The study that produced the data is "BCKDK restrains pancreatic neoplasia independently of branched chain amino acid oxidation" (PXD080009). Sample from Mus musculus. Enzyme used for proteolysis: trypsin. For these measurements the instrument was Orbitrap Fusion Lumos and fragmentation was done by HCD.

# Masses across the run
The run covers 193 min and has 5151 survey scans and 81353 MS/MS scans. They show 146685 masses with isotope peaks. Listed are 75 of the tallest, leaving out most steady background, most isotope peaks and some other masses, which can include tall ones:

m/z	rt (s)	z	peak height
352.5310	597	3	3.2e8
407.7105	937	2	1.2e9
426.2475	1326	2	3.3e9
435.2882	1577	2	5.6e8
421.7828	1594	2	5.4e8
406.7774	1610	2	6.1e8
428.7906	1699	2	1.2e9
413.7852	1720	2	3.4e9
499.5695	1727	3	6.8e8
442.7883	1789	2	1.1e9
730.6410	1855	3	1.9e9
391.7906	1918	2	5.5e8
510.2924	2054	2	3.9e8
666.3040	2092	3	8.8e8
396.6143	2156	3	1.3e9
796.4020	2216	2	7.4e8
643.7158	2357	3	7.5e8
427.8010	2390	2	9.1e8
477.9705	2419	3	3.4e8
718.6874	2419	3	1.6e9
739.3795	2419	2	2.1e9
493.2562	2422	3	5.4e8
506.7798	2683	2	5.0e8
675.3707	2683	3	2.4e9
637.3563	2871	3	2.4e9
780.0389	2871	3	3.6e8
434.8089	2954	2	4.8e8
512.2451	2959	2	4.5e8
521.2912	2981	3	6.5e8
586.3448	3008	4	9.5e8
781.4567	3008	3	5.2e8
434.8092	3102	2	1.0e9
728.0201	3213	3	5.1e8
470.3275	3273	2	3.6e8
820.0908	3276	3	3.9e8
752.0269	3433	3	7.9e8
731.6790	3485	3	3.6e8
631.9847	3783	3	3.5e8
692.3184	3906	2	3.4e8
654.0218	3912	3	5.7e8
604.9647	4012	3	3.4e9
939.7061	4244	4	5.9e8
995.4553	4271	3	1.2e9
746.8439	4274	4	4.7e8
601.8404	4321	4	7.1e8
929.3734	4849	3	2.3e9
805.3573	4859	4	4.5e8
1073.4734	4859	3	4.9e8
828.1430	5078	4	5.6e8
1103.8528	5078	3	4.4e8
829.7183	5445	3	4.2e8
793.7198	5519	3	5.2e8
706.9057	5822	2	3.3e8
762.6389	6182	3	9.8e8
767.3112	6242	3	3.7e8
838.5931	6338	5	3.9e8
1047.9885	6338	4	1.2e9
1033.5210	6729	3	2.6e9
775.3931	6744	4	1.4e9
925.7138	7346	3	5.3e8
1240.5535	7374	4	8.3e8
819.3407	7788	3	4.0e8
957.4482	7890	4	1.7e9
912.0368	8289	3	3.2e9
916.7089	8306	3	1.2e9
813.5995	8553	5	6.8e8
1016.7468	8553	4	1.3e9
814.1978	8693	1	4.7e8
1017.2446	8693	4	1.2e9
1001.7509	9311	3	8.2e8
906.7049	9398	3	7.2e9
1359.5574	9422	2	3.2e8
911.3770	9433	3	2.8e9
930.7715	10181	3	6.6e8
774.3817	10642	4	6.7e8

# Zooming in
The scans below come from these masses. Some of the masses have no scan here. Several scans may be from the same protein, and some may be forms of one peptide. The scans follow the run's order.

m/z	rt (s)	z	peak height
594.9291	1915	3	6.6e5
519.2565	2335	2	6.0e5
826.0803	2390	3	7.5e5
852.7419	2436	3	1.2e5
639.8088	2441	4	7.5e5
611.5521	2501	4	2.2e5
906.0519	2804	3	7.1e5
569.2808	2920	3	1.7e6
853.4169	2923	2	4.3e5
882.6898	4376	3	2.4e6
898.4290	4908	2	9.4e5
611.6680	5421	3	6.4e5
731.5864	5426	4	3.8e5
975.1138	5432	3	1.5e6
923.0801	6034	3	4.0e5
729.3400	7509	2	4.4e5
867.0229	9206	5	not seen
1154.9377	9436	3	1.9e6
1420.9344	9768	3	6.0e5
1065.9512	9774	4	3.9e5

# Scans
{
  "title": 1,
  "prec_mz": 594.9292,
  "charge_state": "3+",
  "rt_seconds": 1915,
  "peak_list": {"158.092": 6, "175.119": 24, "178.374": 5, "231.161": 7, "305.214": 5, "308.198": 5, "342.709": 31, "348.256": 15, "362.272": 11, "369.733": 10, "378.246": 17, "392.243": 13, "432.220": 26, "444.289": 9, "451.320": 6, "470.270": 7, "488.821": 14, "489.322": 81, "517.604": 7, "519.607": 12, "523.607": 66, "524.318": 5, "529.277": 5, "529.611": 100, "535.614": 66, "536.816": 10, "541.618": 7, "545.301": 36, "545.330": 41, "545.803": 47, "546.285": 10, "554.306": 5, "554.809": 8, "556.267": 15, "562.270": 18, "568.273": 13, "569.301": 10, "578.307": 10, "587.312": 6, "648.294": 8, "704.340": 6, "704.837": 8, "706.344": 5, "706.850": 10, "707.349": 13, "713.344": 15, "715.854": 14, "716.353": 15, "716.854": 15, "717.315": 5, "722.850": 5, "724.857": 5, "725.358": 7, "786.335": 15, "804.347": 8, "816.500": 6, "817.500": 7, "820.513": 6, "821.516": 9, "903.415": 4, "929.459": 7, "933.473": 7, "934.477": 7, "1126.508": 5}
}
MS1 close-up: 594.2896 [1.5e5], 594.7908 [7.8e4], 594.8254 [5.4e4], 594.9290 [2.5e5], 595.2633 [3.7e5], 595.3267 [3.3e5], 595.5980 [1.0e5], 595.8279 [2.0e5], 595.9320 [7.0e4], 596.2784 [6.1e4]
Candidate: [TMTpro]-RPGS[Phospho]VSS[Phospho]TDQER
Posterior probability: 75%
Competing matches: [TMTpro]-RPGS[Phospho]VS[Phospho]STDQER (20%)
Protein: Probable E3 ubiquitin-protein ligase IRF2BPL (Irf2bpl, Q8K3X4)
Peak assignments, assuming the first:
b4-H3PO4++: 342.71
y3+: 432.22
y1+: 175.12
prec-H3PO4+++: 562.27
b5-H3PO4++: 392.24
y7-H3PO4+: 804.35
y5+: 648.29
b1++: 231.16
y1-NH3+: 158.09
b3++: 308.20
y6-H3PO4+: 717.32
whole tag: 305.21
y8-H3PO4+: 903.42

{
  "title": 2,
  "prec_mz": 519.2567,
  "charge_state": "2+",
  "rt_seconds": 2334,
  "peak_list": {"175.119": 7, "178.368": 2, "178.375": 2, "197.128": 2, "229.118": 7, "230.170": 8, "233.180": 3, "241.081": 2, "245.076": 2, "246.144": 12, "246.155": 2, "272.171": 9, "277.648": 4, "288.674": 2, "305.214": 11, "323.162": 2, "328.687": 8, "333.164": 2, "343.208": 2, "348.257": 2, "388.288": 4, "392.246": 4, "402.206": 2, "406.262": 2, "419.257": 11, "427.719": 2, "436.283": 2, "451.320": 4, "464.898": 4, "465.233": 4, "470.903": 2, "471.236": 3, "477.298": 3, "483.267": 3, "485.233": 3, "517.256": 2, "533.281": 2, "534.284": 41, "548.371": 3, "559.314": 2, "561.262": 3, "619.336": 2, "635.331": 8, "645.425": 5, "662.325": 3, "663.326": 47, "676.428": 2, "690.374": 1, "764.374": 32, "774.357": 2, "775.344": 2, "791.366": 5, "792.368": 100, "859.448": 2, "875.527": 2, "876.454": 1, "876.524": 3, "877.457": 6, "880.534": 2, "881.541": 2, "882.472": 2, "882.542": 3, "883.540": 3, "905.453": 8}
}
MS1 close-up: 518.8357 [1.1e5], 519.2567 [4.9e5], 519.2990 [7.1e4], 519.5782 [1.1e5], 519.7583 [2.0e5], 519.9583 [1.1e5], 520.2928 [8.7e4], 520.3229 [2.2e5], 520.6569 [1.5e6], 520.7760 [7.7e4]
Candidate: unidentified

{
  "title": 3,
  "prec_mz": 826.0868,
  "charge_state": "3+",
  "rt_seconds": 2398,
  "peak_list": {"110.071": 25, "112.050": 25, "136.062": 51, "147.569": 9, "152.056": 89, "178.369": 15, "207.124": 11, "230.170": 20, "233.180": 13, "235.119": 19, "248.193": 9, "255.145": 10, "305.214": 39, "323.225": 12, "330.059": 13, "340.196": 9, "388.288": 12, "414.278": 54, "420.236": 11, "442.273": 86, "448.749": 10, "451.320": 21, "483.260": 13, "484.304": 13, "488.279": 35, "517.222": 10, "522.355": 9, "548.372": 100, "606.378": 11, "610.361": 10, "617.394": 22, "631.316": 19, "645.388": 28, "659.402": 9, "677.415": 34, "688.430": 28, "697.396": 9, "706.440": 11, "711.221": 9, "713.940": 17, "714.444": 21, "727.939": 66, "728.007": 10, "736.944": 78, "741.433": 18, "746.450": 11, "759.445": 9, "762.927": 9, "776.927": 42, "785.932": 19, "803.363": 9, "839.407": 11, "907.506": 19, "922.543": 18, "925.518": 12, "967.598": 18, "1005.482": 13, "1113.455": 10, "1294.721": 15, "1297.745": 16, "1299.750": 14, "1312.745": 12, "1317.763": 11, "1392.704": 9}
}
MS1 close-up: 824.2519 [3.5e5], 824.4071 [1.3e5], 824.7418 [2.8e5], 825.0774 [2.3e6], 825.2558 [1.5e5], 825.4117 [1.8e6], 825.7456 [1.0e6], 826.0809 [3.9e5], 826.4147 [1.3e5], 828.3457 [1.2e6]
Candidate: [TMTpro]-HPASAQSTPSSTPHAS[Phospho]PK[TMTpro]
Posterior probability: 98%
Competing matches: none
Protein: Putative monooxygenase p33MONOX (P33monox, Q9DBN4)
Peak assignments:
y2+: 548.37
b1+: 442.27
a1+: 414.28
whole tag: 305.21
y4-H3PO4+: 688.43
immonium H: 110.07
y3-H3PO4+: 617.39
y1+: 451.32
y6-H3PO4+: 922.54
b7-H2O++: 483.26
b3+: 610.36
b6++: 448.75
b4+: 697.40
b4-H2O++: 340.20

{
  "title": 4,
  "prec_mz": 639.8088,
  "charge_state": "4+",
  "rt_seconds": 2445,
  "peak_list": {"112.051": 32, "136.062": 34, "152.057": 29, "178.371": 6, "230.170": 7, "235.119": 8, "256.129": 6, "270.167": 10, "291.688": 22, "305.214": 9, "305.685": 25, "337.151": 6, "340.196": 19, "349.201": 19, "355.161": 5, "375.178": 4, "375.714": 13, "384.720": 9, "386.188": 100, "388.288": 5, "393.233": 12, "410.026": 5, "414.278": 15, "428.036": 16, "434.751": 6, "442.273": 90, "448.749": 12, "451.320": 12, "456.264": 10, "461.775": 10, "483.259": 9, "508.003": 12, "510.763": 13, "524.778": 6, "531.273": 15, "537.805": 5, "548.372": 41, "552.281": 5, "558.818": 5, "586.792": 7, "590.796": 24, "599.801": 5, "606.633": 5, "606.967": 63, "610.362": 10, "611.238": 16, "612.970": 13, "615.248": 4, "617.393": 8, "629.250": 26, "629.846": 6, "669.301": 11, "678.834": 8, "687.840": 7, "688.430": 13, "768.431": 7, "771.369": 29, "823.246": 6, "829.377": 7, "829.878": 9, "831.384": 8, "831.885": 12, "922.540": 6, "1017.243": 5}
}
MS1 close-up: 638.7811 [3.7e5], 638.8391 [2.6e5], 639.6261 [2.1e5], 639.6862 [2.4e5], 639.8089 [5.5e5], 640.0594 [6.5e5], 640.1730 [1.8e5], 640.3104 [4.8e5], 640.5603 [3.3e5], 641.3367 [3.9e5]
Compared with scan 3, the neutral mass is about 79.97 Da heavier. The peaks in common include that scan's b1+, b3+, b6++, y1+ and y2+.
Candidate: [TMTpro]-HPASAQSTPSST[Phospho]PHAS[Phospho]PK[TMTpro]
Posterior probability: 85%
Competing matches: [TMTpro]-HPASAQS[Phospho]TPSSTPHAS[Phospho]PK[TMTpro] (5%)
Protein: Putative monooxygenase p33MONOX (P33monox, Q9DBN4)
Peak assignments, assuming the first:
b1+: 442.27
y2+: 548.37
b3++: 305.69
b4-H2O++: 340.20
b4++: 349.20
a1+: 414.28
y6++: 510.76
y4-H3PO4+: 688.43
b5-H2O++: 375.71
y1+: 451.32
b6++: 448.75
y6-H3PO4++: 461.78
b2++: 270.17
b3+: 610.36
b5++: 384.72
b7-H2O++: 483.26
whole tag: 305.21
y3-H3PO4+: 617.39
b5+: 768.43
y10-H3PO4++: 687.84
internal PAS: 256.13
y6-H3PO4+: 922.54
y7-H3PO4++: 552.28

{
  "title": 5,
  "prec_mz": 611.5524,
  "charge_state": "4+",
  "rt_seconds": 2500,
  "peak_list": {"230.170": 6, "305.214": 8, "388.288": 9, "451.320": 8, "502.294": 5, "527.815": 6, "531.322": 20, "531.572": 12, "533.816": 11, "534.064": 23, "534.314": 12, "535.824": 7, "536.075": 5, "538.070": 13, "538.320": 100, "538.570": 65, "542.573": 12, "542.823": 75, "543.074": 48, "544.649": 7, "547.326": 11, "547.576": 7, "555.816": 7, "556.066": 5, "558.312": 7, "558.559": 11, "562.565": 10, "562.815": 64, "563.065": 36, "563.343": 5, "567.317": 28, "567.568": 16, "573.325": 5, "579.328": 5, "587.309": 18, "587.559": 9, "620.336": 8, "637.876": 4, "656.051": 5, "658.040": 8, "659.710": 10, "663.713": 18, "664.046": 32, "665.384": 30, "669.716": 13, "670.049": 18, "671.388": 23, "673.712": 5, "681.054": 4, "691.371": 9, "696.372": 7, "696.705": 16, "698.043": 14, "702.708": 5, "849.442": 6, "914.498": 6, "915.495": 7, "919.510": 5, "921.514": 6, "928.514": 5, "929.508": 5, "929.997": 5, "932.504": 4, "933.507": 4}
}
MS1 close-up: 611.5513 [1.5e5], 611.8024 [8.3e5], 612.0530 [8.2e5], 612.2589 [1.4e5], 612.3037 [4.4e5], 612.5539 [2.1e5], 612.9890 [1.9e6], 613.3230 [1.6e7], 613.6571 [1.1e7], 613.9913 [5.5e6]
Candidate: [TMTpro]-PELNRQS[Phospho]PNSSSAATSVASR
Posterior probability: 30%
Competing matches: [TMTpro]-PELNRQSPNSS[Phospho]SAATSVASR (15%); [TMTpro]-PELNRQSPNS[Phospho]SSAATSVASR (10%)
Protein: Probable E3 ubiquitin-protein ligase IRF2BPL (Irf2bpl, Q8K3X4), if the peptide is right
Peak assignments, assuming the first:
y7+: 691.37
whole tag: 305.21
y6+: 620.34
y9+: 849.44

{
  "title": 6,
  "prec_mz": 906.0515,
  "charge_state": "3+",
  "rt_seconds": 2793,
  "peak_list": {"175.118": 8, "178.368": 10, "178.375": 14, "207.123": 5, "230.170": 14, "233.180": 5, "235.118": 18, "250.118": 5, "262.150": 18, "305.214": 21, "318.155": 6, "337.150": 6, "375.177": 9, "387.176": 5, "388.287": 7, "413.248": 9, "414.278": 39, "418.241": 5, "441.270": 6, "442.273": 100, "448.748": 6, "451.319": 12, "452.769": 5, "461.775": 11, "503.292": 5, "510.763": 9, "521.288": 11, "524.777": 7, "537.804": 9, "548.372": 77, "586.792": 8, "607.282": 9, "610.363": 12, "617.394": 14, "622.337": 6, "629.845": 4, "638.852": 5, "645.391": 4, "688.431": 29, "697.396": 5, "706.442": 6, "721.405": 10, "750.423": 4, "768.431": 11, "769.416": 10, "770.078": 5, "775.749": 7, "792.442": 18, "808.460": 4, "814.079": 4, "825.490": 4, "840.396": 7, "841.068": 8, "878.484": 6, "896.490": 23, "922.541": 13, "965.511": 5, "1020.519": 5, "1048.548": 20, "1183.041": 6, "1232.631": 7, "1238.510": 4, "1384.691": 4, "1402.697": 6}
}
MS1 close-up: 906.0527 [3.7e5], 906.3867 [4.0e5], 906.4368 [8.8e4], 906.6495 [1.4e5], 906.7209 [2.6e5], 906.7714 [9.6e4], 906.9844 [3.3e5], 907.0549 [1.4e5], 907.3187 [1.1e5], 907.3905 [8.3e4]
Candidate: [TMTpro]-HPASAQS[Phospho]T[Phospho]PSST[Phospho]PHAS[Phospho]PK[TMTpro]
Posterior probability: 15%
Competing matches: [TMTpro]-HPASAQS[Phospho]TPS[Phospho]ST[Phospho]PHAS[Phospho]PK[TMTpro] (15%); [TMTpro]-HPASAQS[Phospho]TPSS[Phospho]T[Phospho]PHAS[Phospho]PK[TMTpro] (10%); [TMTpro]-HPASAQST[Phospho]PS[Phospho]ST[Phospho]PHAS[Phospho]PK[TMTpro] (10%)
Protein: Putative monooxygenase p33MONOX (P33monox, Q9DBN4), if the peptide is right
Peak assignments, assuming the first:
b1+: 442.27
y2+: 548.37
a1+: 414.28
y4-H3PO4+: 688.43
b6+: 896.49
whole tag: 305.21
internal PH: 235.12
y3-H3PO4+: 617.39
y6-H3PO4+: 922.54
y1+: 451.32
b3+: 610.36
y6-H3PO4++: 461.78
b5+: 768.43
y6++: 510.76
y5-H3PO4++: 413.25
b6-H2O+: 878.48
b6++: 448.75
y6+: 1020.52
internal PH-CO: 207.12
b4+: 697.40
b7-H3PO4+: 965.51
y5-H3PO4+: 825.49
b5-H2O+: 750.42

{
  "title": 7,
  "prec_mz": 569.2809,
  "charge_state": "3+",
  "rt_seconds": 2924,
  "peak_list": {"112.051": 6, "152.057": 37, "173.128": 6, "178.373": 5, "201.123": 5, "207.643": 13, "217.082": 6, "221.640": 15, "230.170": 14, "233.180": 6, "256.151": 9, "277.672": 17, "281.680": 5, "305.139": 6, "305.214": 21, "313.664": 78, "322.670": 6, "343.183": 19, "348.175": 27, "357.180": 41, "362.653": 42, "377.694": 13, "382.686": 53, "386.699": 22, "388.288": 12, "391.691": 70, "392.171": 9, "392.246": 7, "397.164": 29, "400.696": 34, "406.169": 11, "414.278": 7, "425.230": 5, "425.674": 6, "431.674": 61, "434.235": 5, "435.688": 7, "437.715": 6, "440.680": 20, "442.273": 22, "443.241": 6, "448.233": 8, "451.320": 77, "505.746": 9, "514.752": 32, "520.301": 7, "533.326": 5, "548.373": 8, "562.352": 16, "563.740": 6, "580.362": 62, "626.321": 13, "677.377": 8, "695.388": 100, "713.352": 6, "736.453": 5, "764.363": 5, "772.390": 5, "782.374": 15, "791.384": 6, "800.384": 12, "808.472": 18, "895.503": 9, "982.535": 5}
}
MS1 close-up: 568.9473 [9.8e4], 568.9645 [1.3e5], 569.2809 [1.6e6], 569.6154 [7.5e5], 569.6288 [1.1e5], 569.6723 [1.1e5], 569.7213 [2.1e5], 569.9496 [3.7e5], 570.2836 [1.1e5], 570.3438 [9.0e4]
Candidate: [TMTpro]-HS[Phospho]DSSLDEK[TMTpro]
Posterior probability: 99%
Competing matches: none
Protein: Rho guanine nucleotide exchange factor 16 (Arhgef16, Q3U5C8)
Peak assignments:
y3+: 695.39
b3-H3PO4++: 313.66
y1+: 451.32
y2+: 580.36
b3++: 362.65
b4-H3PO4++: 357.18
b5-H3PO4++: 400.70
b7-H3PO4++: 514.75
b4-H2O++: 397.16
b1+: 442.27
whole tag: 305.21
b5-H2O++: 440.68
y4+: 808.47
y2-H2O+: 562.35
b1++: 221.64
b3-H3PO4+: 626.32
b5-H3PO4+: 800.38
b4++: 406.17
y5+: 895.50
b2-H3PO4++: 256.15
y3-H2O+: 677.38
a1+: 414.28
b7++: 563.74
b2++: 305.14
b4-H3PO4+: 713.35
internal SL-CO: 173.13
internal SL: 201.12
y2-H2O++: 281.68
y6+: 982.54

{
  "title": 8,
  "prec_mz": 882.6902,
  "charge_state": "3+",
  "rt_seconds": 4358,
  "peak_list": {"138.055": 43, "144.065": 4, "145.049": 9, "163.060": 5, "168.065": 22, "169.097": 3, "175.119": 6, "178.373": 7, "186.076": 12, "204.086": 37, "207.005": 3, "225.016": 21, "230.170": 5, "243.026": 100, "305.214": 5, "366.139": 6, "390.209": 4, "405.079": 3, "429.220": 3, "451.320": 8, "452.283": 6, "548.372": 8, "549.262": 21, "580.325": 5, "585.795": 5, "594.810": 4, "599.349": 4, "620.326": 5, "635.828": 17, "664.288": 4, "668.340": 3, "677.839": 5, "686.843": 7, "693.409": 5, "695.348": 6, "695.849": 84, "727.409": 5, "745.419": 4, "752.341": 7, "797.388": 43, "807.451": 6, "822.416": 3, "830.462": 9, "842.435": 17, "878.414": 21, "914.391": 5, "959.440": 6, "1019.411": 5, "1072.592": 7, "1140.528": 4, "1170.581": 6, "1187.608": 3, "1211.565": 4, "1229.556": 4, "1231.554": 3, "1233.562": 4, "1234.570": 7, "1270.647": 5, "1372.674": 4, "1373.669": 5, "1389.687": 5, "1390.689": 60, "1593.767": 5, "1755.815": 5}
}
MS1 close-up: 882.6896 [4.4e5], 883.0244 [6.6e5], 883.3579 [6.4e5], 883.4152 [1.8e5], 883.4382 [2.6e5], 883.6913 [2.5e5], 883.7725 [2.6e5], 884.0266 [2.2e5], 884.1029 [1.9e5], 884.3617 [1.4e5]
Candidate: [TMTpro]-TSSLNLS[Phospho]EDS[Phospho]EGGGDNNDSQR
Posterior probability: 90%
Competing matches: none
Protein: Roquin-1 (Rc3h1, Q4VGL6)
Peak assignments:
y1+: 175.12
b5+: 807.45
b4+: 693.41
y10+: 1019.41
b3+: 580.33
whole tag: 305.21
y3+: 390.21

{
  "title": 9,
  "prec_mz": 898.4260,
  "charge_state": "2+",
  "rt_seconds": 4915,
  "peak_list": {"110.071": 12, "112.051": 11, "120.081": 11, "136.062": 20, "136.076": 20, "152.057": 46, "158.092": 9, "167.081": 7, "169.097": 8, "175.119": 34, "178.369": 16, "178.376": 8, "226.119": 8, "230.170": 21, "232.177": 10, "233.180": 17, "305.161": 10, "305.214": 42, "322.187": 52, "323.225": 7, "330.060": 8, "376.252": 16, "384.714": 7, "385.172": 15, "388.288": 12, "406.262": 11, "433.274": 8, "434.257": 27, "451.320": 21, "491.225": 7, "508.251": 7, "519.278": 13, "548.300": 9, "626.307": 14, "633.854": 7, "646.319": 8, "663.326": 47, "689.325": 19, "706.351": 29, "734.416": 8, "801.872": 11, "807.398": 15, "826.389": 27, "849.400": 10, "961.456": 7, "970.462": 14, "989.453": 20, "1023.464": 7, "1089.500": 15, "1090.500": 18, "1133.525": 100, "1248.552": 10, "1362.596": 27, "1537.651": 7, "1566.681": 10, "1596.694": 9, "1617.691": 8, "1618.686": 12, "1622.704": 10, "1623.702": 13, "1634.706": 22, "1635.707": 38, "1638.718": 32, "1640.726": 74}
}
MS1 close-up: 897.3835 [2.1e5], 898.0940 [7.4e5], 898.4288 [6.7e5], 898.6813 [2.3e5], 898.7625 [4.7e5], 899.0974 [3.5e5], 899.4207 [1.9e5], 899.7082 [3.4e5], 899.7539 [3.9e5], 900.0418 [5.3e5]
Candidate: [TMTpro]-ENDYYTPTGEFR
Posterior probability: 99%
Competing matches: none
Protein: Dolichyl-diphosphooligosaccharide--protein glycosyltransferase subunit STT3A (Stt3a, P46978)
Peak assignments:
y9+: 1133.53
y2+: 322.19
b3+: 663.33
whole tag: 305.21
y1+: 175.12
y6+: 706.35
y11+: 1362.60
b4+: 826.39
b1+: 434.26
immonium Y: 136.08
b5+: 989.45
y6-NH3+: 689.33
b6+: 1090.50
y7+: 807.40
internal PTGE: 385.17
y8+: 970.46
a1+: 406.26
immonium F: 120.08
y2-NH3+: 305.16
y10+: 1248.55
y1-NH3+: 158.09
b2+: 548.30
a5+: 961.46
y4+: 508.25
y4-NH3+: 491.23

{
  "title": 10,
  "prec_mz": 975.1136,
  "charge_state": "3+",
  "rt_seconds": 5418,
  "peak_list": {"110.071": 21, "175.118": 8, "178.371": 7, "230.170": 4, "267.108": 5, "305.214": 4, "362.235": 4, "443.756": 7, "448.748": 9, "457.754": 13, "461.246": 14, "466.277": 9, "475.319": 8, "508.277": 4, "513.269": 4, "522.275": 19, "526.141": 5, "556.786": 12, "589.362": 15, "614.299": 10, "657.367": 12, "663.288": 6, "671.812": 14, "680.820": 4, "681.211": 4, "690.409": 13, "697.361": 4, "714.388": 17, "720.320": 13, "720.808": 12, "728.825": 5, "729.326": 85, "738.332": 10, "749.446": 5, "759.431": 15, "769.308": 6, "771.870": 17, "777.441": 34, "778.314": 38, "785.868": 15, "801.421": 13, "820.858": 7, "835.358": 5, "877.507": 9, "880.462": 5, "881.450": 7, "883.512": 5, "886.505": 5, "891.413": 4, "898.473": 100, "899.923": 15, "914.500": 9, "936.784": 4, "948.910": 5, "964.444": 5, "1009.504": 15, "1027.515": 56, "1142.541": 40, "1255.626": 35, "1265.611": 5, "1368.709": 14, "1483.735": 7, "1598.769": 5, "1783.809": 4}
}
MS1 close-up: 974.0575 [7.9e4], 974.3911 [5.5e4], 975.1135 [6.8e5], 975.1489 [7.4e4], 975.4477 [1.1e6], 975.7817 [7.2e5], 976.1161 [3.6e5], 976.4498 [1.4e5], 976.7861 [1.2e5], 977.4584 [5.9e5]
Candidate: [TMTpro]-GLNTSHES[Phospho]DDDILDEPSGPVGTQR
Posterior probability: 99%
Competing matches: none
Protein: Rho guanine nucleotide exchange factor 16 (Arhgef16, Q3U5C8)
Peak assignments:
y9+: 898.47
b11-H3PO4++: 729.33
y10+: 1027.52
y11+: 1142.54
b11++: 778.31
y12+: 1255.63
b5+: 777.44
immonium H: 110.07
b7++: 522.28
y7+: 714.39
b3+: 589.36
y10-H2O+: 1009.50
b14-H3PO4++: 899.92
b5-H2O+: 759.43
b12-H3PO4++: 785.87
b10-H3PO4++: 671.81
y13+: 1368.71
y4+: 461.25
b6++: 457.75
b4+: 690.41
y8+: 801.42
y6+: 657.37
b8-H3PO4++: 556.79
b10++: 720.81
b9-H3PO4++: 614.30
b6-H2O++: 448.75
b6+: 914.50
b2+: 475.32
y1+: 175.12
y9-NH3+: 881.45
y14+: 1483.74
b9++: 663.29
b11-H2O++: 769.31
b14++: 948.91
a5+: 749.45
y9-H2O+: 880.46
b15-H3PO4++: 964.44
internal HE: 267.11
y15+: 1598.77
a6+: 886.51
y7-NH3+: 697.36
b1+: 362.24
whole tag: 305.21
b7-H2O++: 513.27

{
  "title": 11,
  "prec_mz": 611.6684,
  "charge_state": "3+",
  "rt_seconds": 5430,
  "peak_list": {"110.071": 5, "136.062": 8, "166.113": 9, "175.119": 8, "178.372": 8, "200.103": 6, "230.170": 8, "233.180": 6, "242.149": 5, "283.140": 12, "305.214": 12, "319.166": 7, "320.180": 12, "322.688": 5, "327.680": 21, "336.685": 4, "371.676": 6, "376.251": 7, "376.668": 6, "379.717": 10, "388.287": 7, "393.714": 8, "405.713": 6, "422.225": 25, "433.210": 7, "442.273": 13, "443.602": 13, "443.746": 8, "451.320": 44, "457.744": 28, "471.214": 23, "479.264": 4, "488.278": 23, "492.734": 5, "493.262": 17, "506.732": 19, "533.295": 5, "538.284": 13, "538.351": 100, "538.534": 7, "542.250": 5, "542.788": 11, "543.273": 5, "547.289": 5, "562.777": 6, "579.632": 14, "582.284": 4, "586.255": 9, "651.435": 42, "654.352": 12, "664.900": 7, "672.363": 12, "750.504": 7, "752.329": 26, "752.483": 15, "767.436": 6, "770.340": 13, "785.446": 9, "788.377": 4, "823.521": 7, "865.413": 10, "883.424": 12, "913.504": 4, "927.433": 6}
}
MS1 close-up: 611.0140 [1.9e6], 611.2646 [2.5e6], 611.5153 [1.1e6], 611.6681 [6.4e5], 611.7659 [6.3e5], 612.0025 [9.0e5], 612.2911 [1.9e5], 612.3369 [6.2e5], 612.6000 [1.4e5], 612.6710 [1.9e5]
Candidate: [TMTpro]-HQS[Phospho]FGAAVLSK[TMTpro]
Posterior probability: 99%
Competing matches: none
Protein: Rho guanine nucleotide exchange factor 16 (Arhgef16, Q3U5C8)
Peak assignments:
y2+: 538.35
y1+: 451.32
y3+: 651.44
b6-H3PO4++: 457.74
b5-H3PO4++: 422.23
b5++: 471.21
b6++: 506.73
b7-H3PO4++: 493.26
b1+: 442.27
b3-H3PO4++: 320.18
whole tag: 305.21
b4-H3PO4++: 393.71
y4+: 750.50
internal GAA: 200.10
internal AAV: 242.15
immonium H: 110.07
b7++: 542.25

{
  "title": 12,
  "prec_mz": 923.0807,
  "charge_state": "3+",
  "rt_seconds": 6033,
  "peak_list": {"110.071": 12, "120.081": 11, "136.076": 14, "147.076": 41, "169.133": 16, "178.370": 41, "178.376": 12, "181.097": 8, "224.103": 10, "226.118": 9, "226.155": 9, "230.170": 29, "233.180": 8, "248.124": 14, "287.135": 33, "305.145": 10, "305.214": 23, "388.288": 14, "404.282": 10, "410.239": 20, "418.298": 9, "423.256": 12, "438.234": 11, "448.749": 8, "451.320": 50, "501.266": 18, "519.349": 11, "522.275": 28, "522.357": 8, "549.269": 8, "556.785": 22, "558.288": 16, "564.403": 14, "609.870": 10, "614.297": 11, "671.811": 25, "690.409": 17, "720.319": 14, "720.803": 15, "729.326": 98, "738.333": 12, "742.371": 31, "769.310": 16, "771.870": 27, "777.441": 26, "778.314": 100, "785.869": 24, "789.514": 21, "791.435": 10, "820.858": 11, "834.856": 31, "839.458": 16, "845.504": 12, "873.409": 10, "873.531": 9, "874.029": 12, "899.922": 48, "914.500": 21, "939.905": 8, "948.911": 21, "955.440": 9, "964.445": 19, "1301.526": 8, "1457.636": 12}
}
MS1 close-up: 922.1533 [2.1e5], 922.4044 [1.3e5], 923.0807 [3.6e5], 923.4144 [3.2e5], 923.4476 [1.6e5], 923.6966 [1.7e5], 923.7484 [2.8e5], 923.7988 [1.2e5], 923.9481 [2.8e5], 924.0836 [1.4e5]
Compared with scan 10, this peptide measures about 156.10 Da lighter. The peaks in common include that scan's b4+, b5+, b6+, b7++, b10++, b11++ and b14++. Moved by the same mass: that scan's y4+ to 305.15 (y3+ here), y6+ to 501.27 (y5+ here), y7+ to 558.29 (y6+ here), y9+ to 742.37 (y8+ here).
Candidate: [TMTpro]-GLNTSHES[Phospho]DDDILDEPSGPVGTQ
Posterior probability: 98%
Competing matches: none
Protein: Rho guanine nucleotide exchange factor 16 (Arhgef16, Q3U5C8)
Peak assignments:
b11++: 778.31
b11-H3PO4++: 729.33
b14-H3PO4++: 899.92
y1+: 147.08
y3-H2O+: 287.14
b12++: 834.86
y8+: 742.37
b7++: 522.28
b5+: 777.44
b10-H3PO4++: 671.81
b12-H3PO4++: 785.87
whole tag: 305.21
b8-H3PO4++: 556.79
b6+: 914.50
b14++: 948.91
b15-H3PO4++: 964.45
y5+: 501.27
b4+: 690.41
b11-H2O++: 769.31
y6+: 558.29
b10++: 720.80
y2+: 248.12
immonium H: 110.07
b11-H3PO4+: 1457.64
internal PSGPV: 438.23
b9-H3PO4++: 614.30
y3+: 305.15
b6-H2O++: 448.75
b14-H2O++: 939.91

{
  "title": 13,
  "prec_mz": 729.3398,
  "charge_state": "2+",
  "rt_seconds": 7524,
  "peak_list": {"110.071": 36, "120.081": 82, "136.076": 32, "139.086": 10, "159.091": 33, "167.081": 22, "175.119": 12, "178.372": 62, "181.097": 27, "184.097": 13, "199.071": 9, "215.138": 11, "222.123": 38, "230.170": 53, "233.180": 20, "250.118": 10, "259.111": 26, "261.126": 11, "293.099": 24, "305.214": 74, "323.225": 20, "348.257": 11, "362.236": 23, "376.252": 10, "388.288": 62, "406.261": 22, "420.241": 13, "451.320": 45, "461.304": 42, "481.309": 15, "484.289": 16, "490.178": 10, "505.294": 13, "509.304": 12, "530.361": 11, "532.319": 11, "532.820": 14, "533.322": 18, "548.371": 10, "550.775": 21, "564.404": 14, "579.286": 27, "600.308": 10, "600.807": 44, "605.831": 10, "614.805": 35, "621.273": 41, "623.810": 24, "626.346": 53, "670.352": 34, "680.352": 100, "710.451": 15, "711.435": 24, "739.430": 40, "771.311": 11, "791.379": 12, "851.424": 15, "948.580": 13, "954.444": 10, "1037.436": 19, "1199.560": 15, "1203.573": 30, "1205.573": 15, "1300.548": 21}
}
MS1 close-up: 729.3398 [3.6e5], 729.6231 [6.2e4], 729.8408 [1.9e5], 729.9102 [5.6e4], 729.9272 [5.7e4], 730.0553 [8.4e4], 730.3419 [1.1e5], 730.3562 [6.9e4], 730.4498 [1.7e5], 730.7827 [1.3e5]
Candidate: unassigned

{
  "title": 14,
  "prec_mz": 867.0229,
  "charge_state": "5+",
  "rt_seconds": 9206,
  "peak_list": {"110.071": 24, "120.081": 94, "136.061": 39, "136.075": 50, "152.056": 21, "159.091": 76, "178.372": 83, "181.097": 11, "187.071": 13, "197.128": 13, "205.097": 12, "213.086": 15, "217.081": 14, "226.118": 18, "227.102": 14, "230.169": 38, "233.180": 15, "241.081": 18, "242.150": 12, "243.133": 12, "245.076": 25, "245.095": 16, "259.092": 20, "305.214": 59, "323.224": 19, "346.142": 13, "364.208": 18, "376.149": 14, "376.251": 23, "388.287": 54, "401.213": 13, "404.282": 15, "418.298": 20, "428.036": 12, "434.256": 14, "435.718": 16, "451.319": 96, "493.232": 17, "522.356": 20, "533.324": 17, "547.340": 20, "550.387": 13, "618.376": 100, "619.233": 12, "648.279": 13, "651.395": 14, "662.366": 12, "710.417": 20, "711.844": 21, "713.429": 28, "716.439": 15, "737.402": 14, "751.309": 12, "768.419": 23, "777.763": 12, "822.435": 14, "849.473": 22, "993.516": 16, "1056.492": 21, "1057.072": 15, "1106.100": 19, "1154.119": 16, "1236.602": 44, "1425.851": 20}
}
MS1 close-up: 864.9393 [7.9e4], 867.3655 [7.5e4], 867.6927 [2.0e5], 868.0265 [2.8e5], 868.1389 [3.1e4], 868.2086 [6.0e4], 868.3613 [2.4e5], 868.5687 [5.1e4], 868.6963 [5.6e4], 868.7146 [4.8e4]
Candidate: [TMTpro]-AFS[Phospho]YDDALEDPAPM[Oxidation]TPPPSDMGSIPWK[TMTpro]PVIPER
Posterior probability: 90%
Competing matches: none
Protein: Putative monooxygenase p33MONOX (P33monox, Q9DBN4)
Peak assignments:
immonium F: 120.08
immonium W: 159.09
whole tag: 305.21
immonium Y: 136.08
y9++: 713.43
b1+: 376.25
b7-H3PO4+: 1056.49
y9+: 1425.85
y6+: 710.42
y18++: 1154.12
y16++: 1057.07
internal PWK[TMTpro]: 716.44
y17+++: 737.40
internal PM[Oxidation]T: 346.14
y3+: 401.21

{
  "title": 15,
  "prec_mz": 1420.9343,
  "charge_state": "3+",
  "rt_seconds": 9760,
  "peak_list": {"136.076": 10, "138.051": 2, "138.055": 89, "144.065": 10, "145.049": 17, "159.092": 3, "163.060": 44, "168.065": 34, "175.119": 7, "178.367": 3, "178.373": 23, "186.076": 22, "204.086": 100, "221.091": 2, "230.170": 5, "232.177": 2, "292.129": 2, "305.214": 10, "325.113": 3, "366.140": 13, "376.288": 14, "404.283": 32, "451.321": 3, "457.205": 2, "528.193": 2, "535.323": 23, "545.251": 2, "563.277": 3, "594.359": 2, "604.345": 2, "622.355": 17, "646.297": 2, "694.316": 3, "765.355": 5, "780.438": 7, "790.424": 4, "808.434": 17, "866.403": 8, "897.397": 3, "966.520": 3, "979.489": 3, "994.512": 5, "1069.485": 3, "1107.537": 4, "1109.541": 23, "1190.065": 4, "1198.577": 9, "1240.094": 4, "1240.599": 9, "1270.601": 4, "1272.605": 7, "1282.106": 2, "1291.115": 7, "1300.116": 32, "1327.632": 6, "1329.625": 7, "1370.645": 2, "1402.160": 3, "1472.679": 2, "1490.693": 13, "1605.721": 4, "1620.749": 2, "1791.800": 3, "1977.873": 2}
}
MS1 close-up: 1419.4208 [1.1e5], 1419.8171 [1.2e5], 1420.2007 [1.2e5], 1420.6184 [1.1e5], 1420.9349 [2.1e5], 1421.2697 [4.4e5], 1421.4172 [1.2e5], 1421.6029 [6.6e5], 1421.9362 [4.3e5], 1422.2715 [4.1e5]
Candidate: [TMTpro]-VMSWWDYGYQITAMAN[Glycan:HexNAc2Hex9]R
Posterior probability: 90%
Competing matches: none
Protein: Dolichyl-diphosphooligosaccharide--protein glycosyltransferase subunit STT3A (Stt3a, P46978)
Peak assignments:
HexNAc: 204.09
HexNAc fragment: 138.06
HexNAc-2H2O: 168.07
b1+: 404.28
Y1++: 1300.12
b6+: 1109.54
b2+: 535.32
HexNAc-H2O: 186.08
b4+: 808.43
b3+: 622.36
a1+: 376.29
HexHexNAc: 366.14
immonium Y: 136.08
HexNAc fragment: 144.07
whole tag: 305.21
Y0++: 1198.58
y1+: 175.12
b7+: 1272.61
b8+: 1329.63
a4+: 780.44
b5+: 994.51
b4-H2O+: 790.42
immonium W: 159.09
a5+: 966.52
b3-H2O+: 604.35
a3+: 594.36
internal YQ: 292.13
y6-NH3+: 646.30
internal YG: 221.09
y5-NH3+: 545.25
Hex2HexNAc: 528.19
b10+: 1620.75

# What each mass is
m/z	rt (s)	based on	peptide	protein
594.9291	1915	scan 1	[TMTpro]-RPGS[Phospho]VSS[Phospho]TDQER (site uncertain)	Irf2bpl
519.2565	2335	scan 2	unlabelled	-
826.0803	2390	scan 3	[TMTpro]-HPASAQSTPSSTPHAS[Phospho]PK[TMTpro]	P33monox
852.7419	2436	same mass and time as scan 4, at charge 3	[TMTpro]-HPASAQSTPSST[Phospho]PHAS[Phospho]PK[TMTpro] (site uncertain)	P33monox
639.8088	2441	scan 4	[TMTpro]-HPASAQSTPSST[Phospho]PHAS[Phospho]PK[TMTpro] (site uncertain)	P33monox
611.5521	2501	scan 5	[TMTpro]-PELNRQS[Phospho]PNSSSAATSVASR (only a guess)	Irf2bpl, if the peptide is right
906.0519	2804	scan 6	[TMTpro]-HPASAQS[Phospho]T[Phospho]PSST[Phospho]PHAS[Phospho]PK[TMTpro] (only a guess)	P33monox, if the peptide is right
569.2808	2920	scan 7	[TMTpro]-HS[Phospho]DSSLDEK[TMTpro]	Arhgef16
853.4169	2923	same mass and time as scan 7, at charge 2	[TMTpro]-HS[Phospho]DSSLDEK[TMTpro]	Arhgef16
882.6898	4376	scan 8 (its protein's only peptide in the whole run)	[TMTpro]-TSSLNLS[Phospho]EDS[Phospho]EGGGDNNDSQR	Rc3h1 (rests on one peptide)
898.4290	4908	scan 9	[TMTpro]-ENDYYTPTGEFR	Stt3a
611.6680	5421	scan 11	[TMTpro]-HQS[Phospho]FGAAVLSK[TMTpro]	Arhgef16
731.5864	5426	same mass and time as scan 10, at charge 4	[TMTpro]-GLNTSHES[Phospho]DDDILDEPSGPVGTQR	Arhgef16
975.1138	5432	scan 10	[TMTpro]-GLNTSHES[Phospho]DDDILDEPSGPVGTQR	Arhgef16
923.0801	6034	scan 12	[TMTpro]-GLNTSHES[Phospho]DDDILDEPSGPVGTQ	Arhgef16
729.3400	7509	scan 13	unlabelled	-
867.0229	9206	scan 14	[TMTpro]-AFS[Phospho]YDDALEDPAPM[Oxidation]TPPPSDMGSIPWK[TMTpro]PVIPER	P33monox
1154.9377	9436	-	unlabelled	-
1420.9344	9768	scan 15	[TMTpro]-VMSWWDYGYQITAMAN[Glycan:HexNAc2Hex9]R	Stt3a
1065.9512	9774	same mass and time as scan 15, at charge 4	[TMTpro]-VMSWWDYGYQITAMAN[Glycan:HexNAc2Hex9]R	Stt3a

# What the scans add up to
- Scans 3, 4 and 14: 2 peptides of Putative monooxygenase p33MONOX (P33monox, Q9DBN4). These scans cover residues 30-62 and 168-185 of its 303 residues. Scan 6 may belong here too.
- Scans 7, 10, 11 and 12: 4 peptides of Rho guanine nucleotide exchange factor 16 (Arhgef16, Q3U5C8). These scans cover residues 5-13, 109-119 and 227-250 of its 713 residues.
- Scans 9 and 15: 2 peptides of Dolichyl-diphosphooligosaccharide--protein glycosyltransferase subunit STT3A (Stt3a, P46978). These scans cover residues 522-538 and 614-625 of its 705 residues.